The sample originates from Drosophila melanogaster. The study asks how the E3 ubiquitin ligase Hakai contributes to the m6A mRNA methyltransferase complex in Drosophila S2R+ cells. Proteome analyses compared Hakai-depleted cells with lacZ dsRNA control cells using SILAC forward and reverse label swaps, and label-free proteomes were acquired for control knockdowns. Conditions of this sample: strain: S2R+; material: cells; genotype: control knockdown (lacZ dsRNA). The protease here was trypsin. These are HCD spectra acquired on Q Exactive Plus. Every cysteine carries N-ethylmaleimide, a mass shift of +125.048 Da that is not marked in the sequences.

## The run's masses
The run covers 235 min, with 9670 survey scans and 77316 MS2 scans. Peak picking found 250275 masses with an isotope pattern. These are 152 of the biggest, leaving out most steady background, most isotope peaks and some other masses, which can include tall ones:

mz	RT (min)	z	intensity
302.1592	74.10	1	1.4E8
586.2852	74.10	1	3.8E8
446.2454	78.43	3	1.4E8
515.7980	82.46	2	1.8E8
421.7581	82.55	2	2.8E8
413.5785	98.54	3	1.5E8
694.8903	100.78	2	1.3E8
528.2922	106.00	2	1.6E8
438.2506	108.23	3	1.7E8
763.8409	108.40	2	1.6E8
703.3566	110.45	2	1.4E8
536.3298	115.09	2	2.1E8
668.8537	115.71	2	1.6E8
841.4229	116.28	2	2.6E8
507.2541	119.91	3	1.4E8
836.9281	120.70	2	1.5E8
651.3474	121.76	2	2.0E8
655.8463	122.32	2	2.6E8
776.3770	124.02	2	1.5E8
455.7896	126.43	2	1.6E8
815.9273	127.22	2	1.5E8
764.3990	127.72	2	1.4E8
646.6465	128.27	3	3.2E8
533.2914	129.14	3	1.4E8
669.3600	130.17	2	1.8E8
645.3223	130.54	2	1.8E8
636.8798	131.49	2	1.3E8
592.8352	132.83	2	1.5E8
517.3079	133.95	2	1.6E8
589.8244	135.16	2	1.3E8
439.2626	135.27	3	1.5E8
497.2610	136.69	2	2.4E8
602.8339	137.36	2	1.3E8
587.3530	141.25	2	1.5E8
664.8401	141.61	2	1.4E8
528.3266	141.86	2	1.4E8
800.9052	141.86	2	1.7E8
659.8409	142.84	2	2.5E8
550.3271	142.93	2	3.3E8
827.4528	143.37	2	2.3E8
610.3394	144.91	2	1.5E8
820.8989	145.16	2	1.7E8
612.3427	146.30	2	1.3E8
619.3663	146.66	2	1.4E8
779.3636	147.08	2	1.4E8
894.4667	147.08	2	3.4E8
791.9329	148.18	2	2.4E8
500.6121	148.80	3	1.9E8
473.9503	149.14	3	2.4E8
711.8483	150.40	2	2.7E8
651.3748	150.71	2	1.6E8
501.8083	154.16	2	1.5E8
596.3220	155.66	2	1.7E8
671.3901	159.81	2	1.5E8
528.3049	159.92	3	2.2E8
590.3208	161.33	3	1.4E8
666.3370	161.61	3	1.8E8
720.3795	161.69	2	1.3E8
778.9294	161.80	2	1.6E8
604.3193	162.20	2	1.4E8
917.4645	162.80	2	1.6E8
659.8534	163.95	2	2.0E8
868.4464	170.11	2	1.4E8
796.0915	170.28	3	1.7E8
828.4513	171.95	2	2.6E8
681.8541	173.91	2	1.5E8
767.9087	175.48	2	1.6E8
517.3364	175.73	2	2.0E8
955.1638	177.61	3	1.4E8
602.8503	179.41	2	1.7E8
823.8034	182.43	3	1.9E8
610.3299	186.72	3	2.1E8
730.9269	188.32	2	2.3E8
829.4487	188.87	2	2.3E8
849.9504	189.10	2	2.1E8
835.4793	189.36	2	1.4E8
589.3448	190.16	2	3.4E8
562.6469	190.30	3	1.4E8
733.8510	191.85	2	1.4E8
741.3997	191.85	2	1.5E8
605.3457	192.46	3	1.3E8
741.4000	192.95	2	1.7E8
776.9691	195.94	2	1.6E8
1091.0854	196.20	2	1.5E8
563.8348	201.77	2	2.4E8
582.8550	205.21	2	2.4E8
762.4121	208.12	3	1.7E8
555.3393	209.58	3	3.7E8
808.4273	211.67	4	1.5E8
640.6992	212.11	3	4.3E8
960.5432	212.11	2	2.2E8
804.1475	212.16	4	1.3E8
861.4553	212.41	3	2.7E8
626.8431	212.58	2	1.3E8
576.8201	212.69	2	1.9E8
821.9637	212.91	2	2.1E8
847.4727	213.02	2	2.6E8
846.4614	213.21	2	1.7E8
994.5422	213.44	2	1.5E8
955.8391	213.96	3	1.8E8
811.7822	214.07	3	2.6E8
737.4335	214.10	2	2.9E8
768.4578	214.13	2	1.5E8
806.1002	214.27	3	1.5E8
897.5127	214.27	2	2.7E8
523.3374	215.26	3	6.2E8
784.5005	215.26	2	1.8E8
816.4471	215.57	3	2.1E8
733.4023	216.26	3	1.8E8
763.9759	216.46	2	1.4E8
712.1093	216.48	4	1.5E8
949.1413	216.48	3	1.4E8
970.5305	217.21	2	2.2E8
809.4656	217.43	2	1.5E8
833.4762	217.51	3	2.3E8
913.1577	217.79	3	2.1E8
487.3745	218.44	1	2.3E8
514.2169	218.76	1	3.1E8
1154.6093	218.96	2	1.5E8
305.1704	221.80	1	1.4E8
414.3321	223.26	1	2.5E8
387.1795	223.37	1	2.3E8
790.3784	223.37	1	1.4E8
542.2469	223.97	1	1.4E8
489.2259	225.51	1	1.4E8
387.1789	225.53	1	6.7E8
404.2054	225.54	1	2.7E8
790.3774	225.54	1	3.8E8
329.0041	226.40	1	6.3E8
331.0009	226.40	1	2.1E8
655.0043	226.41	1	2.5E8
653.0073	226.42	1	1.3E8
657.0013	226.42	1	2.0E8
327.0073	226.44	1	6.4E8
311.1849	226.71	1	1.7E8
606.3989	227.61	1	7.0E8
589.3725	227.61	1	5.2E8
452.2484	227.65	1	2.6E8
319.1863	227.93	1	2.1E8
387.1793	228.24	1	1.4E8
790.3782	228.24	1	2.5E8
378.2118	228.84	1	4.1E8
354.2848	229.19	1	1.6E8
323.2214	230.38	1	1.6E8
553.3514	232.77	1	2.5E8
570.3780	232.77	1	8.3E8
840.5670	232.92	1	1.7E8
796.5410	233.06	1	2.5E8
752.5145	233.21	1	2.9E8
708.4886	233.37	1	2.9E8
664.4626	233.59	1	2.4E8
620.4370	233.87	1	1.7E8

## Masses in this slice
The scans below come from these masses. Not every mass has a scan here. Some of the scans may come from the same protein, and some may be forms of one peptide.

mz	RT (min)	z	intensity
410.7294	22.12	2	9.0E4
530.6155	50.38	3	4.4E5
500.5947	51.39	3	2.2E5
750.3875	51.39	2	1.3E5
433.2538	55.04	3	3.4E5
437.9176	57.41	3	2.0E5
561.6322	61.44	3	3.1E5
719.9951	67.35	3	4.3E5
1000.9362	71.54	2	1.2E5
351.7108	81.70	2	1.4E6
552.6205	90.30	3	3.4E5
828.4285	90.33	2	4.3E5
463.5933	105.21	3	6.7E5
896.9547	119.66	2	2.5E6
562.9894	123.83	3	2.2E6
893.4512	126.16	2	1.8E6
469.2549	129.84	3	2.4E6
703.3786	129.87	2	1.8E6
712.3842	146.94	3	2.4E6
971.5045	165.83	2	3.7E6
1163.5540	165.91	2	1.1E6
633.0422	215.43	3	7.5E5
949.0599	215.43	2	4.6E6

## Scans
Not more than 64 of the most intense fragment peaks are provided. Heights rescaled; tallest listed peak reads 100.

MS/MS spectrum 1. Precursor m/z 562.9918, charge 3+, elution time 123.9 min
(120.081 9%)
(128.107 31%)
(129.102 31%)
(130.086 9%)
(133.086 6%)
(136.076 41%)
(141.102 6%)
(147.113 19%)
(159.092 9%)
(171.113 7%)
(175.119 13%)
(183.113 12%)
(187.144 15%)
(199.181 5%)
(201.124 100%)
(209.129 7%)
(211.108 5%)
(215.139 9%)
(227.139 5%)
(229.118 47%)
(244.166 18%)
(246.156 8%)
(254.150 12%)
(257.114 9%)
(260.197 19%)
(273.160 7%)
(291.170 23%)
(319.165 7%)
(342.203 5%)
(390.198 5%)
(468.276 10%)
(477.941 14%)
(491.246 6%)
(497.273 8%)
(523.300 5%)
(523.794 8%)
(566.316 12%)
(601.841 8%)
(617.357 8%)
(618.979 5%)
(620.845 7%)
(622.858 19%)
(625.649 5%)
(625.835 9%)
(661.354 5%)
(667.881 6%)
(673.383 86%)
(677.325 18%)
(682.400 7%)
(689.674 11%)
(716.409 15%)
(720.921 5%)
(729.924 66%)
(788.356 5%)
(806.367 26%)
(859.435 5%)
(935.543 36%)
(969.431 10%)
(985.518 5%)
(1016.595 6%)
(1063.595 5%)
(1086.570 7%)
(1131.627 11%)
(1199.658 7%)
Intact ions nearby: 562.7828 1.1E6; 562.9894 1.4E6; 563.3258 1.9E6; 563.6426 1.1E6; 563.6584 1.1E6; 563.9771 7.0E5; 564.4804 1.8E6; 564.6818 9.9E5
Ions assigned:
* 129.102 = y1-18
* 130.086 = y1-17
* 147.113 = y1
* 187.144 = internal IT-28
* 201.124 = a2
* 211.108 = b2-18
* 215.139 = internal IT
* 229.118 = b2
* 260.197 = y2
* 342.203 = b3
* 566.316 = y9^2+
* 622.858 = y10^2+
* 673.383 = y11^2+
* 720.921 = y12-18^2+
* 729.924 = y12^2+
* 1016.595 = y8
* 1131.627 = y9
What it could be: {"DLITIDKEKEIELK": "90%"}
Source protein: Su(Var)2-HP2, isoform A (Su(var)2-HP2, A1Z9S6)

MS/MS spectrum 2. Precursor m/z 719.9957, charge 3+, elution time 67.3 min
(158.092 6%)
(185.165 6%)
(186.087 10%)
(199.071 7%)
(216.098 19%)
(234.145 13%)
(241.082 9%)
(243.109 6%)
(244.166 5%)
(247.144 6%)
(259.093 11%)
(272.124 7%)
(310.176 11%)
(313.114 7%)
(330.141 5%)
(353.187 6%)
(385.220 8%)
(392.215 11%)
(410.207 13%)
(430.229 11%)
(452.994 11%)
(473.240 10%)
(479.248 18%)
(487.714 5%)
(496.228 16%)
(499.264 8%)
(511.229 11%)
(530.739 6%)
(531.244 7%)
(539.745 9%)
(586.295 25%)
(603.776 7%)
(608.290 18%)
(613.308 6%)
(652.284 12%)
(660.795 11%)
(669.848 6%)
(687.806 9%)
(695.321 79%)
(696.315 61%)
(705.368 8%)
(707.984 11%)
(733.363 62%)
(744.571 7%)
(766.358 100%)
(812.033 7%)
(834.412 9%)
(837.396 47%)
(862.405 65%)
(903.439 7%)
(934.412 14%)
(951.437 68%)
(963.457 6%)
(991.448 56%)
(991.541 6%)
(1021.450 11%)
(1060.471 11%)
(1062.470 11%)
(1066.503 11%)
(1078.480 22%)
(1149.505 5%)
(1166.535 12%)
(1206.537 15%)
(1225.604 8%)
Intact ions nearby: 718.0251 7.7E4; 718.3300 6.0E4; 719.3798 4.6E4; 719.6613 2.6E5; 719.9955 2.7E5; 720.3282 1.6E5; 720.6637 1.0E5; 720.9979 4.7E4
Ions assigned:
* 158.092 = internal NA-28
* 186.087 = internal NA
* 216.098 = internal SQ
* 234.145 = y2
* 241.082 = internal EE-18
* 243.109 = internal QN
* 259.093 = internal EE
* 330.141 = internal SQN
* 385.220 = b3
* 392.215 = y4
* 479.248 = y5
* 487.714 = b8-17^2+
* 496.228 = b8^2+
* 499.264 = b4
* 530.739 = b9-18^2+
* 531.244 = y11-18^2+
* 539.745 = b9^2+
* 586.295 = b5
* 603.776 = b10^2+
* 608.290 = y6
* 652.284 = b11-17^2+
* 660.795 = b11^2+
* 687.806 = b12-17^2+
* 695.321 = y7
* 696.315 = b12^2+
* 705.368 = a6
* 733.363 = b6
* 766.358 = y8
* 834.412 = a7
* 837.396 = y9
* 862.405 = b7
* 934.412 = y10-17
* 951.437 = y10
* 963.457 = a8
* 991.448 = b8
* 1060.471 = b9-18
* 1062.470 = y11-17
* 1078.480 = b9
* 1149.505 = y12-17
* 1166.535 = y12
* 1206.537 = b10
What it could be: {"RLDNSFEESQNAASESSASK as its M+1 isotope": "99%"}
Source protein: Su(Var)2-HP2, isoform A (Su(var)2-HP2, A1Z9S6)

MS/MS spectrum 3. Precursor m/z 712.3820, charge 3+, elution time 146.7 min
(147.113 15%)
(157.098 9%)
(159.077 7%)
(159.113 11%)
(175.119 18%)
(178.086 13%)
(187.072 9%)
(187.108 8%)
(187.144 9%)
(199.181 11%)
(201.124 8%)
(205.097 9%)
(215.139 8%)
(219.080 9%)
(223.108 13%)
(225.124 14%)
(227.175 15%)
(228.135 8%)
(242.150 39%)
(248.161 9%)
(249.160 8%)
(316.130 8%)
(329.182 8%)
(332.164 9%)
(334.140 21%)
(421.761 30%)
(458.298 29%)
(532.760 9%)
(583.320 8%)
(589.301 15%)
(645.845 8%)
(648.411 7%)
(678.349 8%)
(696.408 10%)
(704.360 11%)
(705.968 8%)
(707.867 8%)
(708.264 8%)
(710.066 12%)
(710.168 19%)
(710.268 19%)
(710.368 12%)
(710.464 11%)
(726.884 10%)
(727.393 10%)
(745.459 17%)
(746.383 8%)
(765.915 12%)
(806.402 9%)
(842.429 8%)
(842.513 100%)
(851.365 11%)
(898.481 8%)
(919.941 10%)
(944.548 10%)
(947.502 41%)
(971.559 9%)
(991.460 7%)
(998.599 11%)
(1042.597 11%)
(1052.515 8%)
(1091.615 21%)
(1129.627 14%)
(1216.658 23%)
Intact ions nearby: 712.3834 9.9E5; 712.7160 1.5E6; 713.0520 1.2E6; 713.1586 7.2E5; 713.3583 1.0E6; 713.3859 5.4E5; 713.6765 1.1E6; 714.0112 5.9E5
Ions assigned:
* 147.113 = y1
* 225.124 = b2-17
* 242.150 = b2
* 329.182 = b3
* 421.761 = y7^2+
* 648.411 = y5
* 696.408 = internal PPPIYK
* 745.459 = y6
* 765.915 = y14^2+
* 806.402 = b7
* 842.513 = y7
* 947.502 = y17^2+
* 971.559 = y8
* 1042.597 = y9
* 1129.627 = y10
* 1216.658 = y11
What it could be: {"LQSYLSNLSSAEPPPIYKK": "99%"}
Source protein: Su(Var)2-HP2, isoform A (Su(var)2-HP2, A1Z9S6)

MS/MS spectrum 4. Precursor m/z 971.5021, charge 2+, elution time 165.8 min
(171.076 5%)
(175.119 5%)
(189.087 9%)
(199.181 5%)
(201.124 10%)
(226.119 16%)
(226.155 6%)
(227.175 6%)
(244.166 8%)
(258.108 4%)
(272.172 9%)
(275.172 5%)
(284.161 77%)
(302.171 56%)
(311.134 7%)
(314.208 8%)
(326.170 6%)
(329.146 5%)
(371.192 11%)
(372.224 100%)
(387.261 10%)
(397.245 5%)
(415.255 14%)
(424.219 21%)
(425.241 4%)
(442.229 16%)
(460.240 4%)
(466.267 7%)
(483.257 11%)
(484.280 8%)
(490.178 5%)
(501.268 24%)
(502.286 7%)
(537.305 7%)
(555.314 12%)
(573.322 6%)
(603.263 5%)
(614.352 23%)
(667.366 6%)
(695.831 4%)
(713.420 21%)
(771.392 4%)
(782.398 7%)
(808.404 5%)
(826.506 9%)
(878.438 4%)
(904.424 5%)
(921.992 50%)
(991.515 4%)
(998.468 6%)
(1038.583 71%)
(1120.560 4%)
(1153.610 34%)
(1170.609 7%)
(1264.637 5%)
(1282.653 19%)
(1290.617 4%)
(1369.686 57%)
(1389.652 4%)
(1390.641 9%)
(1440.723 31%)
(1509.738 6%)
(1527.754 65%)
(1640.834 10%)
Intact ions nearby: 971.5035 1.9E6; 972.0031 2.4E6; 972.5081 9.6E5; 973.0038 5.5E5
Ions assigned:
* 171.076 = b2-18
* 189.087 = b2
* 199.181 = internal LL-28
* 201.124 = internal SL
* 226.119 = internal PQ
* 227.175 = internal LL
* 275.172 = y2
* 284.161 = b3-18
* 302.171 = b3
* 314.208 = internal SLL
* 326.170 = internal PDI
* 372.224 = y3
* 387.261 = a4
* 397.245 = b4-18
* 415.255 = b4
* 425.241 = internal PDIV
* 483.257 = y4-18
* 484.280 = b5-18
* 501.268 = y4
* 502.286 = b5
* 555.314 = b6-18
* 573.322 = b6
* 614.352 = y5
* 667.366 = internal PDIVLE
* 713.420 = y6
* 771.392 = b8-18
* 826.506 = y7
* 904.424 = b9
* 1038.583 = y9
* 1153.610 = y10
* 1264.637 = y11-18
* 1282.653 = y11
* 1369.686 = y12
* 1440.723 = y13
* 1509.738 = y14-18
* 1527.754 = y14
* 1640.834 = y15
What it could be: {"TSLLSASEDPDIVLEPQK": "99%"}
Source protein: Su(Var)2-HP2, isoform A (Su(var)2-HP2, A1Z9S6)

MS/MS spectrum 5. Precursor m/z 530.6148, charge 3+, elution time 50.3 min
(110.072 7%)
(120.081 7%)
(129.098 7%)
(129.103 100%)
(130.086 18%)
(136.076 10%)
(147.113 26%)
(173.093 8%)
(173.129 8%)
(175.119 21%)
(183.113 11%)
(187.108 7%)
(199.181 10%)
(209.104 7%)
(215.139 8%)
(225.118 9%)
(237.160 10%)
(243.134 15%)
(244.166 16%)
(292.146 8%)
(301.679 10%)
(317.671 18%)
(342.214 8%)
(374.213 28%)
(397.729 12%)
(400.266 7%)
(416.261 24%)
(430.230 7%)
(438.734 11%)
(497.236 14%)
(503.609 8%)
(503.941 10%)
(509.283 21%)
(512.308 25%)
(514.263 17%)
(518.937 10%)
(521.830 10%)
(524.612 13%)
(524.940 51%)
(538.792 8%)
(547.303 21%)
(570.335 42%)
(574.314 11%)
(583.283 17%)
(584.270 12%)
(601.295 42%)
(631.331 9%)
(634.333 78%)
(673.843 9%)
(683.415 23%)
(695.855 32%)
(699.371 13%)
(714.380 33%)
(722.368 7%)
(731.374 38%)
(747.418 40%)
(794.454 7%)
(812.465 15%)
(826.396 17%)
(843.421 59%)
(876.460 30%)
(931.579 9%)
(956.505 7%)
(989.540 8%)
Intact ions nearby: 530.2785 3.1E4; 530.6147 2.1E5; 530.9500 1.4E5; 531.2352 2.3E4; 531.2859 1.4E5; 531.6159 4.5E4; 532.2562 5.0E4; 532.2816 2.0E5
Ions assigned:
* 129.103 = y1-18
* 130.086 = y1-17
* 147.113 = y1
* 183.113 = b2-17
* 215.139 = internal LE-28
* 243.134 = internal LE
* 244.166 = y2
* 292.146 = b6-18^2+
* 317.671 = y5^2+
* 342.214 = y6-64^2+
* 374.213 = y6^2+
* 400.266 = y3
* 438.734 = y7^2+
* 497.236 = b5-17
* 509.283 = parent-64^3+
* 514.263 = b5
* 524.612 = parent-18^3+
* 524.940 = parent-17^3+
* 538.792 = y9^2+
* 547.303 = y4
* 570.335 = y5-64
* 574.314 = y10^2+
* 583.283 = b6-18
* 584.270 = b6-17
* 601.295 = b6
* 631.331 = y11^2+
* 634.333 = y5
* 673.843 = b12^2+
* 695.855 = y12^2+
* 699.371 = y13-64^2+
* 714.380 = b7
* 722.368 = b13^2+
* 731.374 = y13^2+
* 747.418 = y6
* 812.465 = y7-64
* 826.396 = b8-17
* 843.421 = b8
* 876.460 = y7
* 956.505 = b9
* 989.540 = y8
What it could be: {"KAENASLEISM(ox)RPK": "99%"}
Source protein: Su(Var)2-HP2, isoform A (Su(var)2-HP2, A1Z9S6)

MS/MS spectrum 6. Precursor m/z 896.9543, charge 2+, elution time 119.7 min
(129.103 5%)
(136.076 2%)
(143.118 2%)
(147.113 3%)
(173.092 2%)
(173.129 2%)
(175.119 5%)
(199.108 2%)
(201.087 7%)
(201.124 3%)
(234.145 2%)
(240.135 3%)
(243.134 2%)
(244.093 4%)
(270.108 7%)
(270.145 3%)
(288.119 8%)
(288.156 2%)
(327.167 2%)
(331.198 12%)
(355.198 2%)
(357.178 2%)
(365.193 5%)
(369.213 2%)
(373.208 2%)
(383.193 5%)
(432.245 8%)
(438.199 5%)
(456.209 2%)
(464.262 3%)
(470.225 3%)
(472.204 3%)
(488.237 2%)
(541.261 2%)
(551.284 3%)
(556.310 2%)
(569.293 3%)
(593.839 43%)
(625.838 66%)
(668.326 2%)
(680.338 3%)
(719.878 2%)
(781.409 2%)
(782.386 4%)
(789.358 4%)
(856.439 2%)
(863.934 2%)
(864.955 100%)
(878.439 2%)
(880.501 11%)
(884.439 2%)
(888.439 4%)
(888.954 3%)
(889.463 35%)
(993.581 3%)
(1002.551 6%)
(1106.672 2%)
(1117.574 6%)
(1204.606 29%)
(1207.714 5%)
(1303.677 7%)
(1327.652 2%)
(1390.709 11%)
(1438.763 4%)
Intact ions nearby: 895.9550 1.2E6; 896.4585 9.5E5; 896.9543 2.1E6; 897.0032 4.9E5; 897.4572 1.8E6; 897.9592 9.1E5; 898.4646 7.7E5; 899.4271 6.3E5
Ions assigned:
* 129.103 = y1-18
* 147.113 = y1
* 173.092 = a2
* 201.087 = b2
* 234.145 = y2
* 270.108 = b3-18
* 270.145 = internal SLS-18
* 288.119 = b3
* 288.156 = internal SLS
* 331.198 = y3
* 383.193 = b4-18
* 432.245 = y4
* 470.225 = b5-18
* 488.237 = b5
* 569.293 = b6-18
* 789.358 = b8
* 884.439 = b9-18
* 889.463 = y9
* 1002.551 = y10
* 1117.574 = y11
* 1204.606 = y12
* 1303.677 = y13
* 1390.709 = y14
What it could be: {"AESLSVSDIPSSSVTPSK as its M+2 isotope": "99%"}
Source protein: Su(Var)2-HP2, isoform A (Su(var)2-HP2, A1Z9S6)

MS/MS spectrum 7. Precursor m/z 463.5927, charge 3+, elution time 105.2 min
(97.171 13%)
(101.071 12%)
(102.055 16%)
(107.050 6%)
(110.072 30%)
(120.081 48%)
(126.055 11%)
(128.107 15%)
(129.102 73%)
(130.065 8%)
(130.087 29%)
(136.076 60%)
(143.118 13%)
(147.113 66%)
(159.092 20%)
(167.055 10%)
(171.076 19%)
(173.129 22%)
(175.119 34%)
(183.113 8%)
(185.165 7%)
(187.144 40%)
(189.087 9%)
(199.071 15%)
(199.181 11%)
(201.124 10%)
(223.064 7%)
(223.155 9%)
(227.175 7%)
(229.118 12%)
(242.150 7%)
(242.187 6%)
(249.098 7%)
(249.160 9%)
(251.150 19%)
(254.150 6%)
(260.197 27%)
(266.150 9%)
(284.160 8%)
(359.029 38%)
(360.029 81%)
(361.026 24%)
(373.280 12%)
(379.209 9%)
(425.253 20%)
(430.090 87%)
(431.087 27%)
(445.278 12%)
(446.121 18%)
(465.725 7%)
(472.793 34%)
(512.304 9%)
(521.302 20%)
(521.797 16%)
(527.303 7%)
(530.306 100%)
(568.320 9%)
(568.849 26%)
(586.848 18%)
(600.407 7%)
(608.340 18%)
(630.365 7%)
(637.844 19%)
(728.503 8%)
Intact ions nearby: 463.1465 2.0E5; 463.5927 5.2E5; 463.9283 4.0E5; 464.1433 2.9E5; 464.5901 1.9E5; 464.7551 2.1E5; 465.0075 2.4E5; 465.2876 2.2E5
Ions assigned:
* 102.055 = a1
* 129.102 = y1-18
* 130.087 = y1-17
* 147.113 = y1
* 187.144 = y3^2+
* 189.087 = a2
* 199.071 = b2-18
* 242.187 = y2-18
* 260.197 = y2
* 373.280 = y3
* 472.793 = y8^2+
* 521.302 = y9-18^2+
* 521.797 = y9-17^2+
* 530.306 = y9^2+
* 586.848 = y10^2+
* 600.407 = y5
* 630.365 = y11^2+
* 728.503 = y6
What it could be: {"ESIDSEKNLLLK": "99%"}
Source protein: RE05944p (CG10500, Q8SY25)

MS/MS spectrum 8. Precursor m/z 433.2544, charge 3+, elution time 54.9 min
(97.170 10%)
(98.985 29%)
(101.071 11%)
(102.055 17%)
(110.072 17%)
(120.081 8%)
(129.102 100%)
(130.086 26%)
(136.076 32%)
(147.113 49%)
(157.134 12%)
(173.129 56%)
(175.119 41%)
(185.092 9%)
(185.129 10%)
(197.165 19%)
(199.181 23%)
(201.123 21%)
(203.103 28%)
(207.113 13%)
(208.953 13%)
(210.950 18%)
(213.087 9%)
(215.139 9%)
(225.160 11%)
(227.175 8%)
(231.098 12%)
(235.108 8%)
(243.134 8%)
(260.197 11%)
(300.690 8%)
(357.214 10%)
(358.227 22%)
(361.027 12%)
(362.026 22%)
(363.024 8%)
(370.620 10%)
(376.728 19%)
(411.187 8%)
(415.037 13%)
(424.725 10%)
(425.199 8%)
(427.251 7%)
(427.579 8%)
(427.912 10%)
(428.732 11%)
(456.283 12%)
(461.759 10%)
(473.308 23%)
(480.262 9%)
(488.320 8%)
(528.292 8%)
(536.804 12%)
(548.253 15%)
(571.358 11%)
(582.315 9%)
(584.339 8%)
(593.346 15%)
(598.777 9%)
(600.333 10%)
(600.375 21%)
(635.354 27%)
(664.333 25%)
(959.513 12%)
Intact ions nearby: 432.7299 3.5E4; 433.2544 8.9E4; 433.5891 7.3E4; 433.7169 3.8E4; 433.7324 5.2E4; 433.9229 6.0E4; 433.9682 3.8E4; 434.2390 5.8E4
Ions assigned:
* 101.071 = imm(Q)
* 129.102 = y1-18
* 130.086 = y1-17
* 147.113 = y1
* 225.160 = b2-17
* 260.197 = y2
* 300.690 = y5^2+
* 357.214 = b3
* 427.251 = parent-18^3+
* 427.579 = parent-17^3+
* 427.912 = parent-17^3+ 13C
* 456.283 = b4
* 584.339 = b5
* 600.375 = y5
What it could be: {"KLDVQNPDKLK": "99%"}
Source protein: RE05944p (CG10500, Q8SY25)

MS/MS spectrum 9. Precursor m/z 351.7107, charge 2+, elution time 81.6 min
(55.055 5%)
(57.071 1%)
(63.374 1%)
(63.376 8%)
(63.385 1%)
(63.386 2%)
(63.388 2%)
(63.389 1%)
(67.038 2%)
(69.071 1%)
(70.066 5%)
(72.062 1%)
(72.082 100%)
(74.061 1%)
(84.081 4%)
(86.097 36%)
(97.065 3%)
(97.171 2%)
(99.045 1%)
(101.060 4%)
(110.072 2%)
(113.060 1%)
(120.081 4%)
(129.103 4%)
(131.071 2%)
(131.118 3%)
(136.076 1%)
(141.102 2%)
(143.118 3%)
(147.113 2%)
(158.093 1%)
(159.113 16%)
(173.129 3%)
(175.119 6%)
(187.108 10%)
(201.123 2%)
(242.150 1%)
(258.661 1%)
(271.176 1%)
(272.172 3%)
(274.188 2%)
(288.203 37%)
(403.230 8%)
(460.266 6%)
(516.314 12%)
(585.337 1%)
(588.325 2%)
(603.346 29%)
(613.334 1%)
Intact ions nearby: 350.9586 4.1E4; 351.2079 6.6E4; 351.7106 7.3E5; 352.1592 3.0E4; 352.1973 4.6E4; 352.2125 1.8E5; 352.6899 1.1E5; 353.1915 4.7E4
Ions assigned: no assignments
What it could be: no reliable match

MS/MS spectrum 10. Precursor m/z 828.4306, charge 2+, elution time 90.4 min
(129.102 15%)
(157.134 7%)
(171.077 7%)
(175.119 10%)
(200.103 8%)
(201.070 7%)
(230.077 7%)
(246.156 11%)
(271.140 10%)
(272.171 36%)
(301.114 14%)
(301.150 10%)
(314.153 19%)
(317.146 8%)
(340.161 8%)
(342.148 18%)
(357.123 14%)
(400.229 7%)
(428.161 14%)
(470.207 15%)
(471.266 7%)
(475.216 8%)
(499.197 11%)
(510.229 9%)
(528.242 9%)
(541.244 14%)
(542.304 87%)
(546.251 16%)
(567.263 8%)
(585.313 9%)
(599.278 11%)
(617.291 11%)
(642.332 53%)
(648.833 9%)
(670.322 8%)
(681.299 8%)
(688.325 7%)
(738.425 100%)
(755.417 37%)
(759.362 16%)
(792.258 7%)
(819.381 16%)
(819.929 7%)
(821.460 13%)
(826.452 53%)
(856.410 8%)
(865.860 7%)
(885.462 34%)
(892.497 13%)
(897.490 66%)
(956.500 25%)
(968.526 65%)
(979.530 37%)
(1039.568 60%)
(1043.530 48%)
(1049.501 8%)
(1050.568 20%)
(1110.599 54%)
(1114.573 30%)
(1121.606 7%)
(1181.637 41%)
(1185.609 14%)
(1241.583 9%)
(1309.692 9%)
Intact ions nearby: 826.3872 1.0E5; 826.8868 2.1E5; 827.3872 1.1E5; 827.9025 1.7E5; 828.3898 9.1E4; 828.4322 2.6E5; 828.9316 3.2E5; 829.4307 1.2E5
Ions assigned:
* 175.119 = y1
* 200.103 = internal QA
* 271.140 = internal QAA
* 272.171 = y2
* 317.146 = internal TSQ
* 400.229 = y3
* 471.266 = y4
* 475.216 = b5
* 528.242 = b6-18
* 546.251 = b6
* 585.313 = y5
* 599.278 = b7-18
* 617.291 = b7
* 642.332 = y6
* 688.325 = b8
* 755.417 = y7
* 759.362 = b9
* 826.452 = y8
* 897.490 = y9
* 968.526 = y10
* 1039.568 = y11
* 1110.599 = y12
* 1181.637 = y13
* 1309.692 = y14
What it could be: {"ASTSQAAAAAALGNAQPR": "99%"}
Source protein: Su(Var)2-HP2, isoform A (Su(var)2-HP2, A1Z9S6)

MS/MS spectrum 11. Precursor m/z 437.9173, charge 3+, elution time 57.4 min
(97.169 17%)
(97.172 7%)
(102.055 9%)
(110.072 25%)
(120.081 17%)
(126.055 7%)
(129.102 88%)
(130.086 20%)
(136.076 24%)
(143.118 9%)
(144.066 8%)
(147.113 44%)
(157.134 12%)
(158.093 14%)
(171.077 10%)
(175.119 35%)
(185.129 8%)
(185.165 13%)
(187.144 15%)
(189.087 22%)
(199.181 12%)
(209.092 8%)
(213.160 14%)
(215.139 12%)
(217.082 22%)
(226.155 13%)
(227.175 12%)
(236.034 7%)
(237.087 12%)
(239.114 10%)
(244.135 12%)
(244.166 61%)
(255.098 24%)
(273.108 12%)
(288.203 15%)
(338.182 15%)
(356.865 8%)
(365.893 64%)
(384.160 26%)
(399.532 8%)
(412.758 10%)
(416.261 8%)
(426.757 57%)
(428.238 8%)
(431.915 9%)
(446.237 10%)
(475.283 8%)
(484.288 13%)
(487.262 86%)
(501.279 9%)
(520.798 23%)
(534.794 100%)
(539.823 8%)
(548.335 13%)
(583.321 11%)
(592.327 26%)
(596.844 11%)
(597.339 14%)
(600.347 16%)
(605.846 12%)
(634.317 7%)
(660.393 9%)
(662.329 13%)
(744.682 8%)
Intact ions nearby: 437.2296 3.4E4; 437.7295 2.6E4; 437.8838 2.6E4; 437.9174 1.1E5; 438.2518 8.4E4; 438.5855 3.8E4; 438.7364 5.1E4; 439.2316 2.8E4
Ions assigned:
* 102.055 = imm(E)
* 129.102 = y1-18
* 130.086 = y1-17
* 147.113 = y1
* 189.087 = a2
* 217.082 = b2
* 226.155 = y2-18
* 244.166 = y2
* 365.893 = y9^3+
* 431.915 = parent-18^3+
* 534.794 = b9^2+
* 539.823 = y9-17^2+
* 548.335 = y9^2+
* 583.321 = b5
* 596.844 = y10-18^2+
* 597.339 = y10-17^2+
* 605.846 = y10^2+
What it could be: {"TDLRPSRLEPK": "85%", "another sequence or form": "15%"}
Source protein: Su(Var)2-HP2, isoform A (Su(var)2-HP2, A1Z9S6)

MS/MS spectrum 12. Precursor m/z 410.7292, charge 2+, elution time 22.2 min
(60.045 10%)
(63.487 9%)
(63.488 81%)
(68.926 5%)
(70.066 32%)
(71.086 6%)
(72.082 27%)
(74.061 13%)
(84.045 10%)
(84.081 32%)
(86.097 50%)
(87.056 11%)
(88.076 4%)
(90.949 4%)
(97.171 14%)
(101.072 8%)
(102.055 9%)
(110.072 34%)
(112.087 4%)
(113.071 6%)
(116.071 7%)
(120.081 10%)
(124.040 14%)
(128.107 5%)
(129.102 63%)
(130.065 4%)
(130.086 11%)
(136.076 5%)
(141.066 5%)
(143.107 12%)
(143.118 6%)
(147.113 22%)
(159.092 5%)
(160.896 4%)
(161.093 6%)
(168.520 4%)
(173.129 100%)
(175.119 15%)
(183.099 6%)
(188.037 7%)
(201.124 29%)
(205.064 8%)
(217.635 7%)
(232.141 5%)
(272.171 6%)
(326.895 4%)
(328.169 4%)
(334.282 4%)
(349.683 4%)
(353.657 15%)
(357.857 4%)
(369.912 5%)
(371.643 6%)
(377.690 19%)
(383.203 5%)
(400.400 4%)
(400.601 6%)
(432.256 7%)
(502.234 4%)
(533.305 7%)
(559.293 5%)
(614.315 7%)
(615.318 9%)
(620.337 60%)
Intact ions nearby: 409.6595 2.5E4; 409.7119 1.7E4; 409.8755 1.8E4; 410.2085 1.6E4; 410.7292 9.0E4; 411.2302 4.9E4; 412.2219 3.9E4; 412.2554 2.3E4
Ions assigned:
* 60.045 = imm(S)
* 72.082 = imm(V)
* 74.061 = a1
* 112.087 = imm(R-17)
* 173.129 = a2
* 175.119 = y1
* 201.124 = b2
* 232.141 = y2
* 432.256 = y4
* 533.305 = y5
* 620.337 = y6
What it could be: {"TVSTVTGR": "98%"}
Source protein: Su(Var)2-HP2, isoform A (Su(var)2-HP2, A1Z9S6)

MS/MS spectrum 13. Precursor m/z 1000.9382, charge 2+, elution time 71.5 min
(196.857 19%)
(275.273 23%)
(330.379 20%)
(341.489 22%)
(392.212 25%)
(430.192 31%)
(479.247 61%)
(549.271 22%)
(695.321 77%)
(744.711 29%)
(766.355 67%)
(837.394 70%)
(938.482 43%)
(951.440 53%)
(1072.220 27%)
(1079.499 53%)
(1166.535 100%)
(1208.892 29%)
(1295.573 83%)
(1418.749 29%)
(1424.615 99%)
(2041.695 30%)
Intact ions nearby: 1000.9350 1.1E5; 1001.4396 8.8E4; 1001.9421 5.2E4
Ions assigned:
* 392.212 = y4
* 430.192 = b4
* 479.247 = y5
* 695.321 = y7
* 766.355 = y8
* 837.394 = y9
* 951.440 = y10
* 1079.499 = y11
* 1166.535 = y12
* 1295.573 = y13
* 1424.615 = y14
What it could be: {"LDNSFEESQNAASESSASK": "99%"}
Source protein: Su(Var)2-HP2, isoform A (Su(var)2-HP2, A1Z9S6)

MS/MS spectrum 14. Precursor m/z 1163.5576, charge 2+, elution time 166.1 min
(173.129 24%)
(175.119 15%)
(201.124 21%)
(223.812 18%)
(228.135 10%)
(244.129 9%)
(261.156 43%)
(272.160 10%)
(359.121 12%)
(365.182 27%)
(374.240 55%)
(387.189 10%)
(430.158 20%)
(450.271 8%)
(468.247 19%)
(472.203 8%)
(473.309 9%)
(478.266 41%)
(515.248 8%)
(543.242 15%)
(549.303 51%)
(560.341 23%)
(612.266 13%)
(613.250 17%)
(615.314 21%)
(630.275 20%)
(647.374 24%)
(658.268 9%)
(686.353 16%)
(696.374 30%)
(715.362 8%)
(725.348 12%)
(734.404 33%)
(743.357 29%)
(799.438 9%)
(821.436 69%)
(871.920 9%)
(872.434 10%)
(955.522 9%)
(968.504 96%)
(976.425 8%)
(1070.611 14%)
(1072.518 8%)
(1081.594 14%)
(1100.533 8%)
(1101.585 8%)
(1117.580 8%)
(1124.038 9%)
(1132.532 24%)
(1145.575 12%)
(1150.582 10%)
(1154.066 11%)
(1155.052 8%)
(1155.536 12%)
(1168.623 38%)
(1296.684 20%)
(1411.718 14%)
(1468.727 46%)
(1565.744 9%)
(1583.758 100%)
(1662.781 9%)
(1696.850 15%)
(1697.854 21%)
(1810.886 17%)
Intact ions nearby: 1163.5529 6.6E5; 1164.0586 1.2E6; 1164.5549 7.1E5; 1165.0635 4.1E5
Ions assigned:
* 173.129 = a2
* 201.124 = b2
* 228.135 = internal NI
* 244.129 = y2-17
* 261.156 = y2
* 272.160 = b3
* 359.121 = internal DEN
* 374.240 = y3
* 387.189 = b4
* 430.158 = internal ADEN
* 472.203 = internal DENI
* 473.309 = y4
* 560.341 = y5
* 612.266 = b6-18
* 613.250 = b6-17
* 630.275 = b6
* 647.374 = y6
* 715.362 = a7
* 725.348 = b7-18
* 734.404 = y7
* 743.357 = b7
* 821.436 = y8
* 968.504 = y9
* 1081.594 = y10
* 1155.052 = parent-17^2+
* 1168.623 = y11
* 1296.684 = y12
* 1411.718 = y13
* 1468.727 = y14
* 1565.744 = y15-18
* 1583.758 = y15
* 1696.850 = y16
* 1697.854 = y16 13C
* 1810.886 = y17
What it could be: {"SIADENIDGDQSIFSSSSVLNK": "99%"}
Source protein: Su(Var)2-HP2, isoform A (Su(var)2-HP2, A1Z9S6)

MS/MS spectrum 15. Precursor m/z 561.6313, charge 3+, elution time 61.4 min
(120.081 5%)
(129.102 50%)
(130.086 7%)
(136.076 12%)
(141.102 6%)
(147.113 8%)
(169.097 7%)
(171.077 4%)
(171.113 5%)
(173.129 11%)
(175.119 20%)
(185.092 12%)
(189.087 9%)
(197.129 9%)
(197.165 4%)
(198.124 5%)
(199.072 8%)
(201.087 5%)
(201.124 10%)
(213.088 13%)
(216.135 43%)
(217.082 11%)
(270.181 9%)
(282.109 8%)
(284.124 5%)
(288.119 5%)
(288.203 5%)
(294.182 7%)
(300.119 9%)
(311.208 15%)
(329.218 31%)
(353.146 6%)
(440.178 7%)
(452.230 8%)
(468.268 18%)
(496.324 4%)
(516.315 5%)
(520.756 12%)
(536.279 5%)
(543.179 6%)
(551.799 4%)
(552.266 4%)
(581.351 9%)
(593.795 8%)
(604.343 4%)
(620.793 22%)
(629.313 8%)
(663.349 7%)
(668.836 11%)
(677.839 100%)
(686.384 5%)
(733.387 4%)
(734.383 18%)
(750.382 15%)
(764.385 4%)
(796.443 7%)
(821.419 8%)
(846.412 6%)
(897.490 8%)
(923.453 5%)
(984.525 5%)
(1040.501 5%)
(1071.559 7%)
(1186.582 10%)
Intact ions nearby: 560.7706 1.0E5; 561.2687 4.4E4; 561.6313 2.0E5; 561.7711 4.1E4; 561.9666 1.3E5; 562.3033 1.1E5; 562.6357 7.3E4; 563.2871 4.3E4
Ions assigned:
* 141.102 = internal PA-28
* 169.097 = internal PA
* 171.077 = internal ST-18
* 171.113 = internal LG
* 175.119 = y1
* 189.087 = internal ST
* 198.124 = b2-18
* 216.135 = b2
* 284.124 = internal PAD
* 311.208 = b3-18
* 329.218 = b3
* 452.230 = y13^3+
* 468.268 = y4
* 536.279 = y10^2+
* 581.351 = y5
* 593.795 = y11^2+
* 629.313 = y12^2+
* 668.836 = y13-18^2+
* 677.839 = y13^2+
* 734.383 = y14^2+
* 796.443 = y7
* 897.490 = y8
* 984.525 = y9
* 1071.559 = y10
* 1186.582 = y11
What it could be: {"SKIPADSSTSQLGHVR": "99%"}
Source protein: Su(Var)2-HP2, isoform A (Su(var)2-HP2, A1Z9S6)

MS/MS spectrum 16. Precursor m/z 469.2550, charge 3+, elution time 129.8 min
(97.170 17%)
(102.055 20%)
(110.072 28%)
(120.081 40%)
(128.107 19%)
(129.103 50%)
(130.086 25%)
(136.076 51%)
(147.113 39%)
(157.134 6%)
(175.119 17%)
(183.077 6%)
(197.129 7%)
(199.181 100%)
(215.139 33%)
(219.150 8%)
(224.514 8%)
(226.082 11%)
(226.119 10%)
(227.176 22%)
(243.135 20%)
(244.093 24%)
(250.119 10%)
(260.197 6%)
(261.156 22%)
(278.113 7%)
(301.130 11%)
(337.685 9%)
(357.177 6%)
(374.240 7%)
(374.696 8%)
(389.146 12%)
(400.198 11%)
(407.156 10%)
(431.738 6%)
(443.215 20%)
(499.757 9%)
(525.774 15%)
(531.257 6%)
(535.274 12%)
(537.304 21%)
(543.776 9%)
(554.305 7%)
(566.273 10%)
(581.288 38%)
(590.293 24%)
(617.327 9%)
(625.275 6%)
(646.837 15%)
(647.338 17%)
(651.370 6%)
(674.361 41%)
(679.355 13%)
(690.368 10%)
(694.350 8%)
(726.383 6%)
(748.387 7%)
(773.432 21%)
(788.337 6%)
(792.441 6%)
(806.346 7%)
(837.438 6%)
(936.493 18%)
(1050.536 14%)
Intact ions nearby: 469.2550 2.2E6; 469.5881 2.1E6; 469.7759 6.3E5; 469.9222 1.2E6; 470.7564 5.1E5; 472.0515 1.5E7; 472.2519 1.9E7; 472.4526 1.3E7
Ions assigned:
* 102.055 = imm(E)
* 110.072 = imm(H)
* 129.103 = y1-18
* 130.086 = y1-17
* 136.076 = imm(Y)
* 147.113 = y1
* 199.181 = a2
* 215.139 = internal LE-28
* 226.082 = internal EN-18
* 227.176 = b2
* 243.135 = internal LE
* 244.093 = internal EN
* 250.119 = internal NY-28
* 261.156 = y2
* 278.113 = internal NY
* 301.130 = internal HY
* 337.685 = y5^2+
* 357.177 = internal LEN
* 374.240 = y3
* 389.146 = internal ENY-18
* 400.198 = internal YVH
* 407.156 = internal ENY
* 525.774 = y8^2+
* 537.304 = y4
* 581.288 = y9-18^2+
* 590.293 = y9^2+
* 646.837 = y10^2+
* 647.338 = y10^2+ 13C
* 674.361 = y5
* 773.432 = y6
* 936.493 = y7
* 1050.536 = y8
What it could be: {"LLENYVHYLNK": "99%"}
Source protein: Su(Var)2-HP2, isoform A (Su(var)2-HP2, A1Z9S6)

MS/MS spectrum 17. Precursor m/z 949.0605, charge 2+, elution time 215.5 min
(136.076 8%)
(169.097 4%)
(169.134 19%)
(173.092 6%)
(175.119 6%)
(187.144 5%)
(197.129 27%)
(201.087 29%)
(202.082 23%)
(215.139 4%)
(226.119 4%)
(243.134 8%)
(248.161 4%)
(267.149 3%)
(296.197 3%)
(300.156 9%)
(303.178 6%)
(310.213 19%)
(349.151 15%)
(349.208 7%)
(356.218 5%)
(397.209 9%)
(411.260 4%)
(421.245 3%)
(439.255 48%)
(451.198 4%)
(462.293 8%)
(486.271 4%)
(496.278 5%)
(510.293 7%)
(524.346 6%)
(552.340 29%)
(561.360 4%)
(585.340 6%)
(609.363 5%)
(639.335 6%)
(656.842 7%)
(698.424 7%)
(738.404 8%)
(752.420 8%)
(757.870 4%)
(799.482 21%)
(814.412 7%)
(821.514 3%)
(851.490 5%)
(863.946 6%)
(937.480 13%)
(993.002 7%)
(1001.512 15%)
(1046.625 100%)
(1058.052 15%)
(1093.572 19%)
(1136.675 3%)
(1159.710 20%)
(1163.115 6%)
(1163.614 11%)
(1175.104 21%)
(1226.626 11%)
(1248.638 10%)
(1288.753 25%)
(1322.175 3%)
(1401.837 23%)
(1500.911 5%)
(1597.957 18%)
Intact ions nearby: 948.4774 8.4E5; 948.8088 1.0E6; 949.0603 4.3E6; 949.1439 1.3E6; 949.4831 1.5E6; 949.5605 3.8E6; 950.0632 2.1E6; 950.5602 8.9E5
Ions assigned:
* 169.134 = internal VP-28
* 173.092 = a2
* 187.144 = internal IT-28
* 197.129 = internal VP
* 201.087 = b2
* 215.139 = internal IT
* 226.119 = internal PQ
* 243.134 = internal LE
* 248.161 = y2
* 296.197 = internal VPV
* 300.156 = b3
* 310.213 = internal PVL
* 349.208 = y3
* 356.218 = internal LEI
* 397.209 = b4
* 439.255 = internal PVLE
* 462.293 = y4
* 486.271 = internal IPQF
* 496.278 = b5
* 552.340 = internal PVLEI
* 561.360 = y5
* 585.340 = internal PQFLV
* 609.363 = b6
* 698.424 = internal PQFLVI
* 738.404 = b7
* 799.482 = y14^2+
* 821.514 = y7
* 851.490 = b8
* 1046.625 = y9
* 1159.710 = y10
* 1288.753 = y11
* 1401.837 = y12
* 1500.911 = y13
* 1597.957 = y14
What it could be: {"AEVPVLEIPQFLVITTK": "99%"}
Source protein: Su(Var)2-HP2, isoform A (Su(var)2-HP2, A1Z9S6)

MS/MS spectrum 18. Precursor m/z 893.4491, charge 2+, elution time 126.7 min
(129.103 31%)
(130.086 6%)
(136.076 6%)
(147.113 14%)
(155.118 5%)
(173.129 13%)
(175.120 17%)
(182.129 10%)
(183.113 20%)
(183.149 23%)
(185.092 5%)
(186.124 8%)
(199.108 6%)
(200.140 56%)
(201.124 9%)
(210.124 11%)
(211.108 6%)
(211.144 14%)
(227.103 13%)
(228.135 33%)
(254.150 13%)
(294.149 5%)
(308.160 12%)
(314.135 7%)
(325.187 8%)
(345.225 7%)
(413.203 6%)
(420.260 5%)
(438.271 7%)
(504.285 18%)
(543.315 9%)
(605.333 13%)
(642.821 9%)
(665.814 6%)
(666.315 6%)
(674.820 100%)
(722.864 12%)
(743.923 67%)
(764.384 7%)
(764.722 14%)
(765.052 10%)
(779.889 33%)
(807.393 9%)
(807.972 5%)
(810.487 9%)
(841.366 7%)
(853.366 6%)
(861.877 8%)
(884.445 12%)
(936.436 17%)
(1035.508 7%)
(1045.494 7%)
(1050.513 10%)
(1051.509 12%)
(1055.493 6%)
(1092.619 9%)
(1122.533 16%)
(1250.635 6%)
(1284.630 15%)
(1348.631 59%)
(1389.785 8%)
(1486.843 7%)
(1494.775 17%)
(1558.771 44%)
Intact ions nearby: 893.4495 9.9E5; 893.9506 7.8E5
Ions assigned:
* 129.103 = y1-18
* 130.086 = y1-17
* 147.113 = y1
* 183.149 = internal PL-28
* 199.108 = internal TP
* 200.140 = a2
* 210.124 = b2-18
* 211.108 = b2-17
* 211.144 = internal PL
* 227.103 = internal PE
* 228.135 = b2
* 294.149 = y2
* 308.160 = b3-17
* 314.135 = internal PES
* 325.187 = b3
* 413.203 = internal PESV
* 420.260 = b4-18
* 438.271 = b4
* 504.285 = y4
* 605.333 = y5
* 642.821 = y12-64^2+
* 665.814 = y12-18^2+
* 666.315 = y12-18^2+ 13C
* 674.820 = y12^2+
* 779.889 = y14^2+
* 807.393 = y7
* 884.445 = parent-18^2+
* 936.436 = y8
* 1035.508 = y9
* 1122.533 = y10
* 1284.630 = y12-64
* 1348.631 = y12
* 1494.775 = y14-64
* 1558.771 = y14
What it could be: {"QVPLPESVESDTPIM(ox)K": "99%"}
Source protein: Su(Var)2-HP2, isoform A (Su(var)2-HP2, A1Z9S6)

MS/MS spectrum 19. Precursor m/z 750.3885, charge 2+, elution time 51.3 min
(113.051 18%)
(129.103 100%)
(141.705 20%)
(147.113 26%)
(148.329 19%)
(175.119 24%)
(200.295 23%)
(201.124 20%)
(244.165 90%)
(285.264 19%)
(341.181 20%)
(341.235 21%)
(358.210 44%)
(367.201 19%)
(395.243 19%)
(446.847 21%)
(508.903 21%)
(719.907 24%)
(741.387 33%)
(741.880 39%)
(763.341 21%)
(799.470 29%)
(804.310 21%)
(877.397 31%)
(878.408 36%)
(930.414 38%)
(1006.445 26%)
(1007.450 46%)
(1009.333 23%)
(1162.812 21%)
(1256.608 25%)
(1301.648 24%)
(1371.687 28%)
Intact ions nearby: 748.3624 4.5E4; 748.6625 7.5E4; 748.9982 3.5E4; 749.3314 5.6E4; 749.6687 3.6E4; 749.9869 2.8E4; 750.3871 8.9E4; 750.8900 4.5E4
Ions assigned:
* 129.103 = y1-18
* 147.113 = y1
* 244.165 = y2
* 341.181 = y3-17
* 358.210 = y3
* 741.387 = parent-18^2+
* 741.880 = parent-17^2+
* 799.470 = y8
* 930.414 = b10
* 1256.608 = b13
* 1371.687 = y14
What it could be: {"KAGEAEDGTAVINPK": "90%"}
Source protein: Su(Var)2-HP2, isoform A (Su(var)2-HP2, A1Z9S6)

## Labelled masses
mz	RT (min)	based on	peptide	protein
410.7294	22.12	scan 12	TVSTVTGR	Su(var)2-HP2
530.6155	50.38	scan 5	KAENASLEISM(ox)RPK	Su(var)2-HP2
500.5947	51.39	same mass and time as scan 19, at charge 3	KAGEAEDGTAVINPK	Su(var)2-HP2
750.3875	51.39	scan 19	KAGEAEDGTAVINPK	Su(var)2-HP2
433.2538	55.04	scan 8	KLDVQNPDKLK	RE05944p (Q8SY25)
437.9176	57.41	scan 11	TDLRPSRLEPK	Su(var)2-HP2
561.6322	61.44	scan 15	SKIPADSSTSQLGHVR	Su(var)2-HP2
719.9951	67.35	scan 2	RLDNSFEESQNAASESSASK as its M+1 isotope	Su(var)2-HP2
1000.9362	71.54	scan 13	LDNSFEESQNAASESSASK	Su(var)2-HP2
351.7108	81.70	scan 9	unknown	-
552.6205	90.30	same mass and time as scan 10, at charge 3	ASTSQAAAAAALGNAQPR	Su(var)2-HP2
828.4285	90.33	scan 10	ASTSQAAAAAALGNAQPR	Su(var)2-HP2
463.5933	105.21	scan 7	ESIDSEKNLLLK	RE05944p (Q8SY25)
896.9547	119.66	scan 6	AESLSVSDIPSSSVTPSK as its M+2 isotope	Su(var)2-HP2
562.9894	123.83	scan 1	DLITIDKEKEIELK	Su(var)2-HP2
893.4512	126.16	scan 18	QVPLPESVESDTPIM(ox)K	Su(var)2-HP2
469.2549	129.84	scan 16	LLENYVHYLNK	Su(var)2-HP2
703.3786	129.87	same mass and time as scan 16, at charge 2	LLENYVHYLNK	Su(var)2-HP2
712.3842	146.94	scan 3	LQSYLSNLSSAEPPPIYKK	Su(var)2-HP2
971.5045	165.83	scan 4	TSLLSASEDPDIVLEPQK	Su(var)2-HP2
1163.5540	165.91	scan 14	SIADENIDGDQSIFSSSSVLNK	Su(var)2-HP2
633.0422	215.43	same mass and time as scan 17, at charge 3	AEVPVLEIPQFLVITTK	Su(var)2-HP2
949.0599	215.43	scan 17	AEVPVLEIPQFLVITTK	Su(var)2-HP2

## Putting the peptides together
- Scans 1, 2, 3, 4, 5, 6, 10, 11, 12, 13, 14, 15, 16, 17, 18 and 19: 16 peptides of Su(Var)2-HP2, isoform A (Su(var)2-HP2, A1Z9S6). These scans cover residues 213-223, 313-331, 442-457, 841-858, 953-966, 1122-1135, 1450-1465, 1479-1496, 1585-1604, 2058-2079, 2178-2185, 2396-2410, 2755-2771, 2985-2995 and 3087-3104 of its 3257 residues.
- Scans 7 and 8: 2 peptides of RE05944p (CG10500, Q8SY25). These scans cover residues 433-455 of its 831 residues.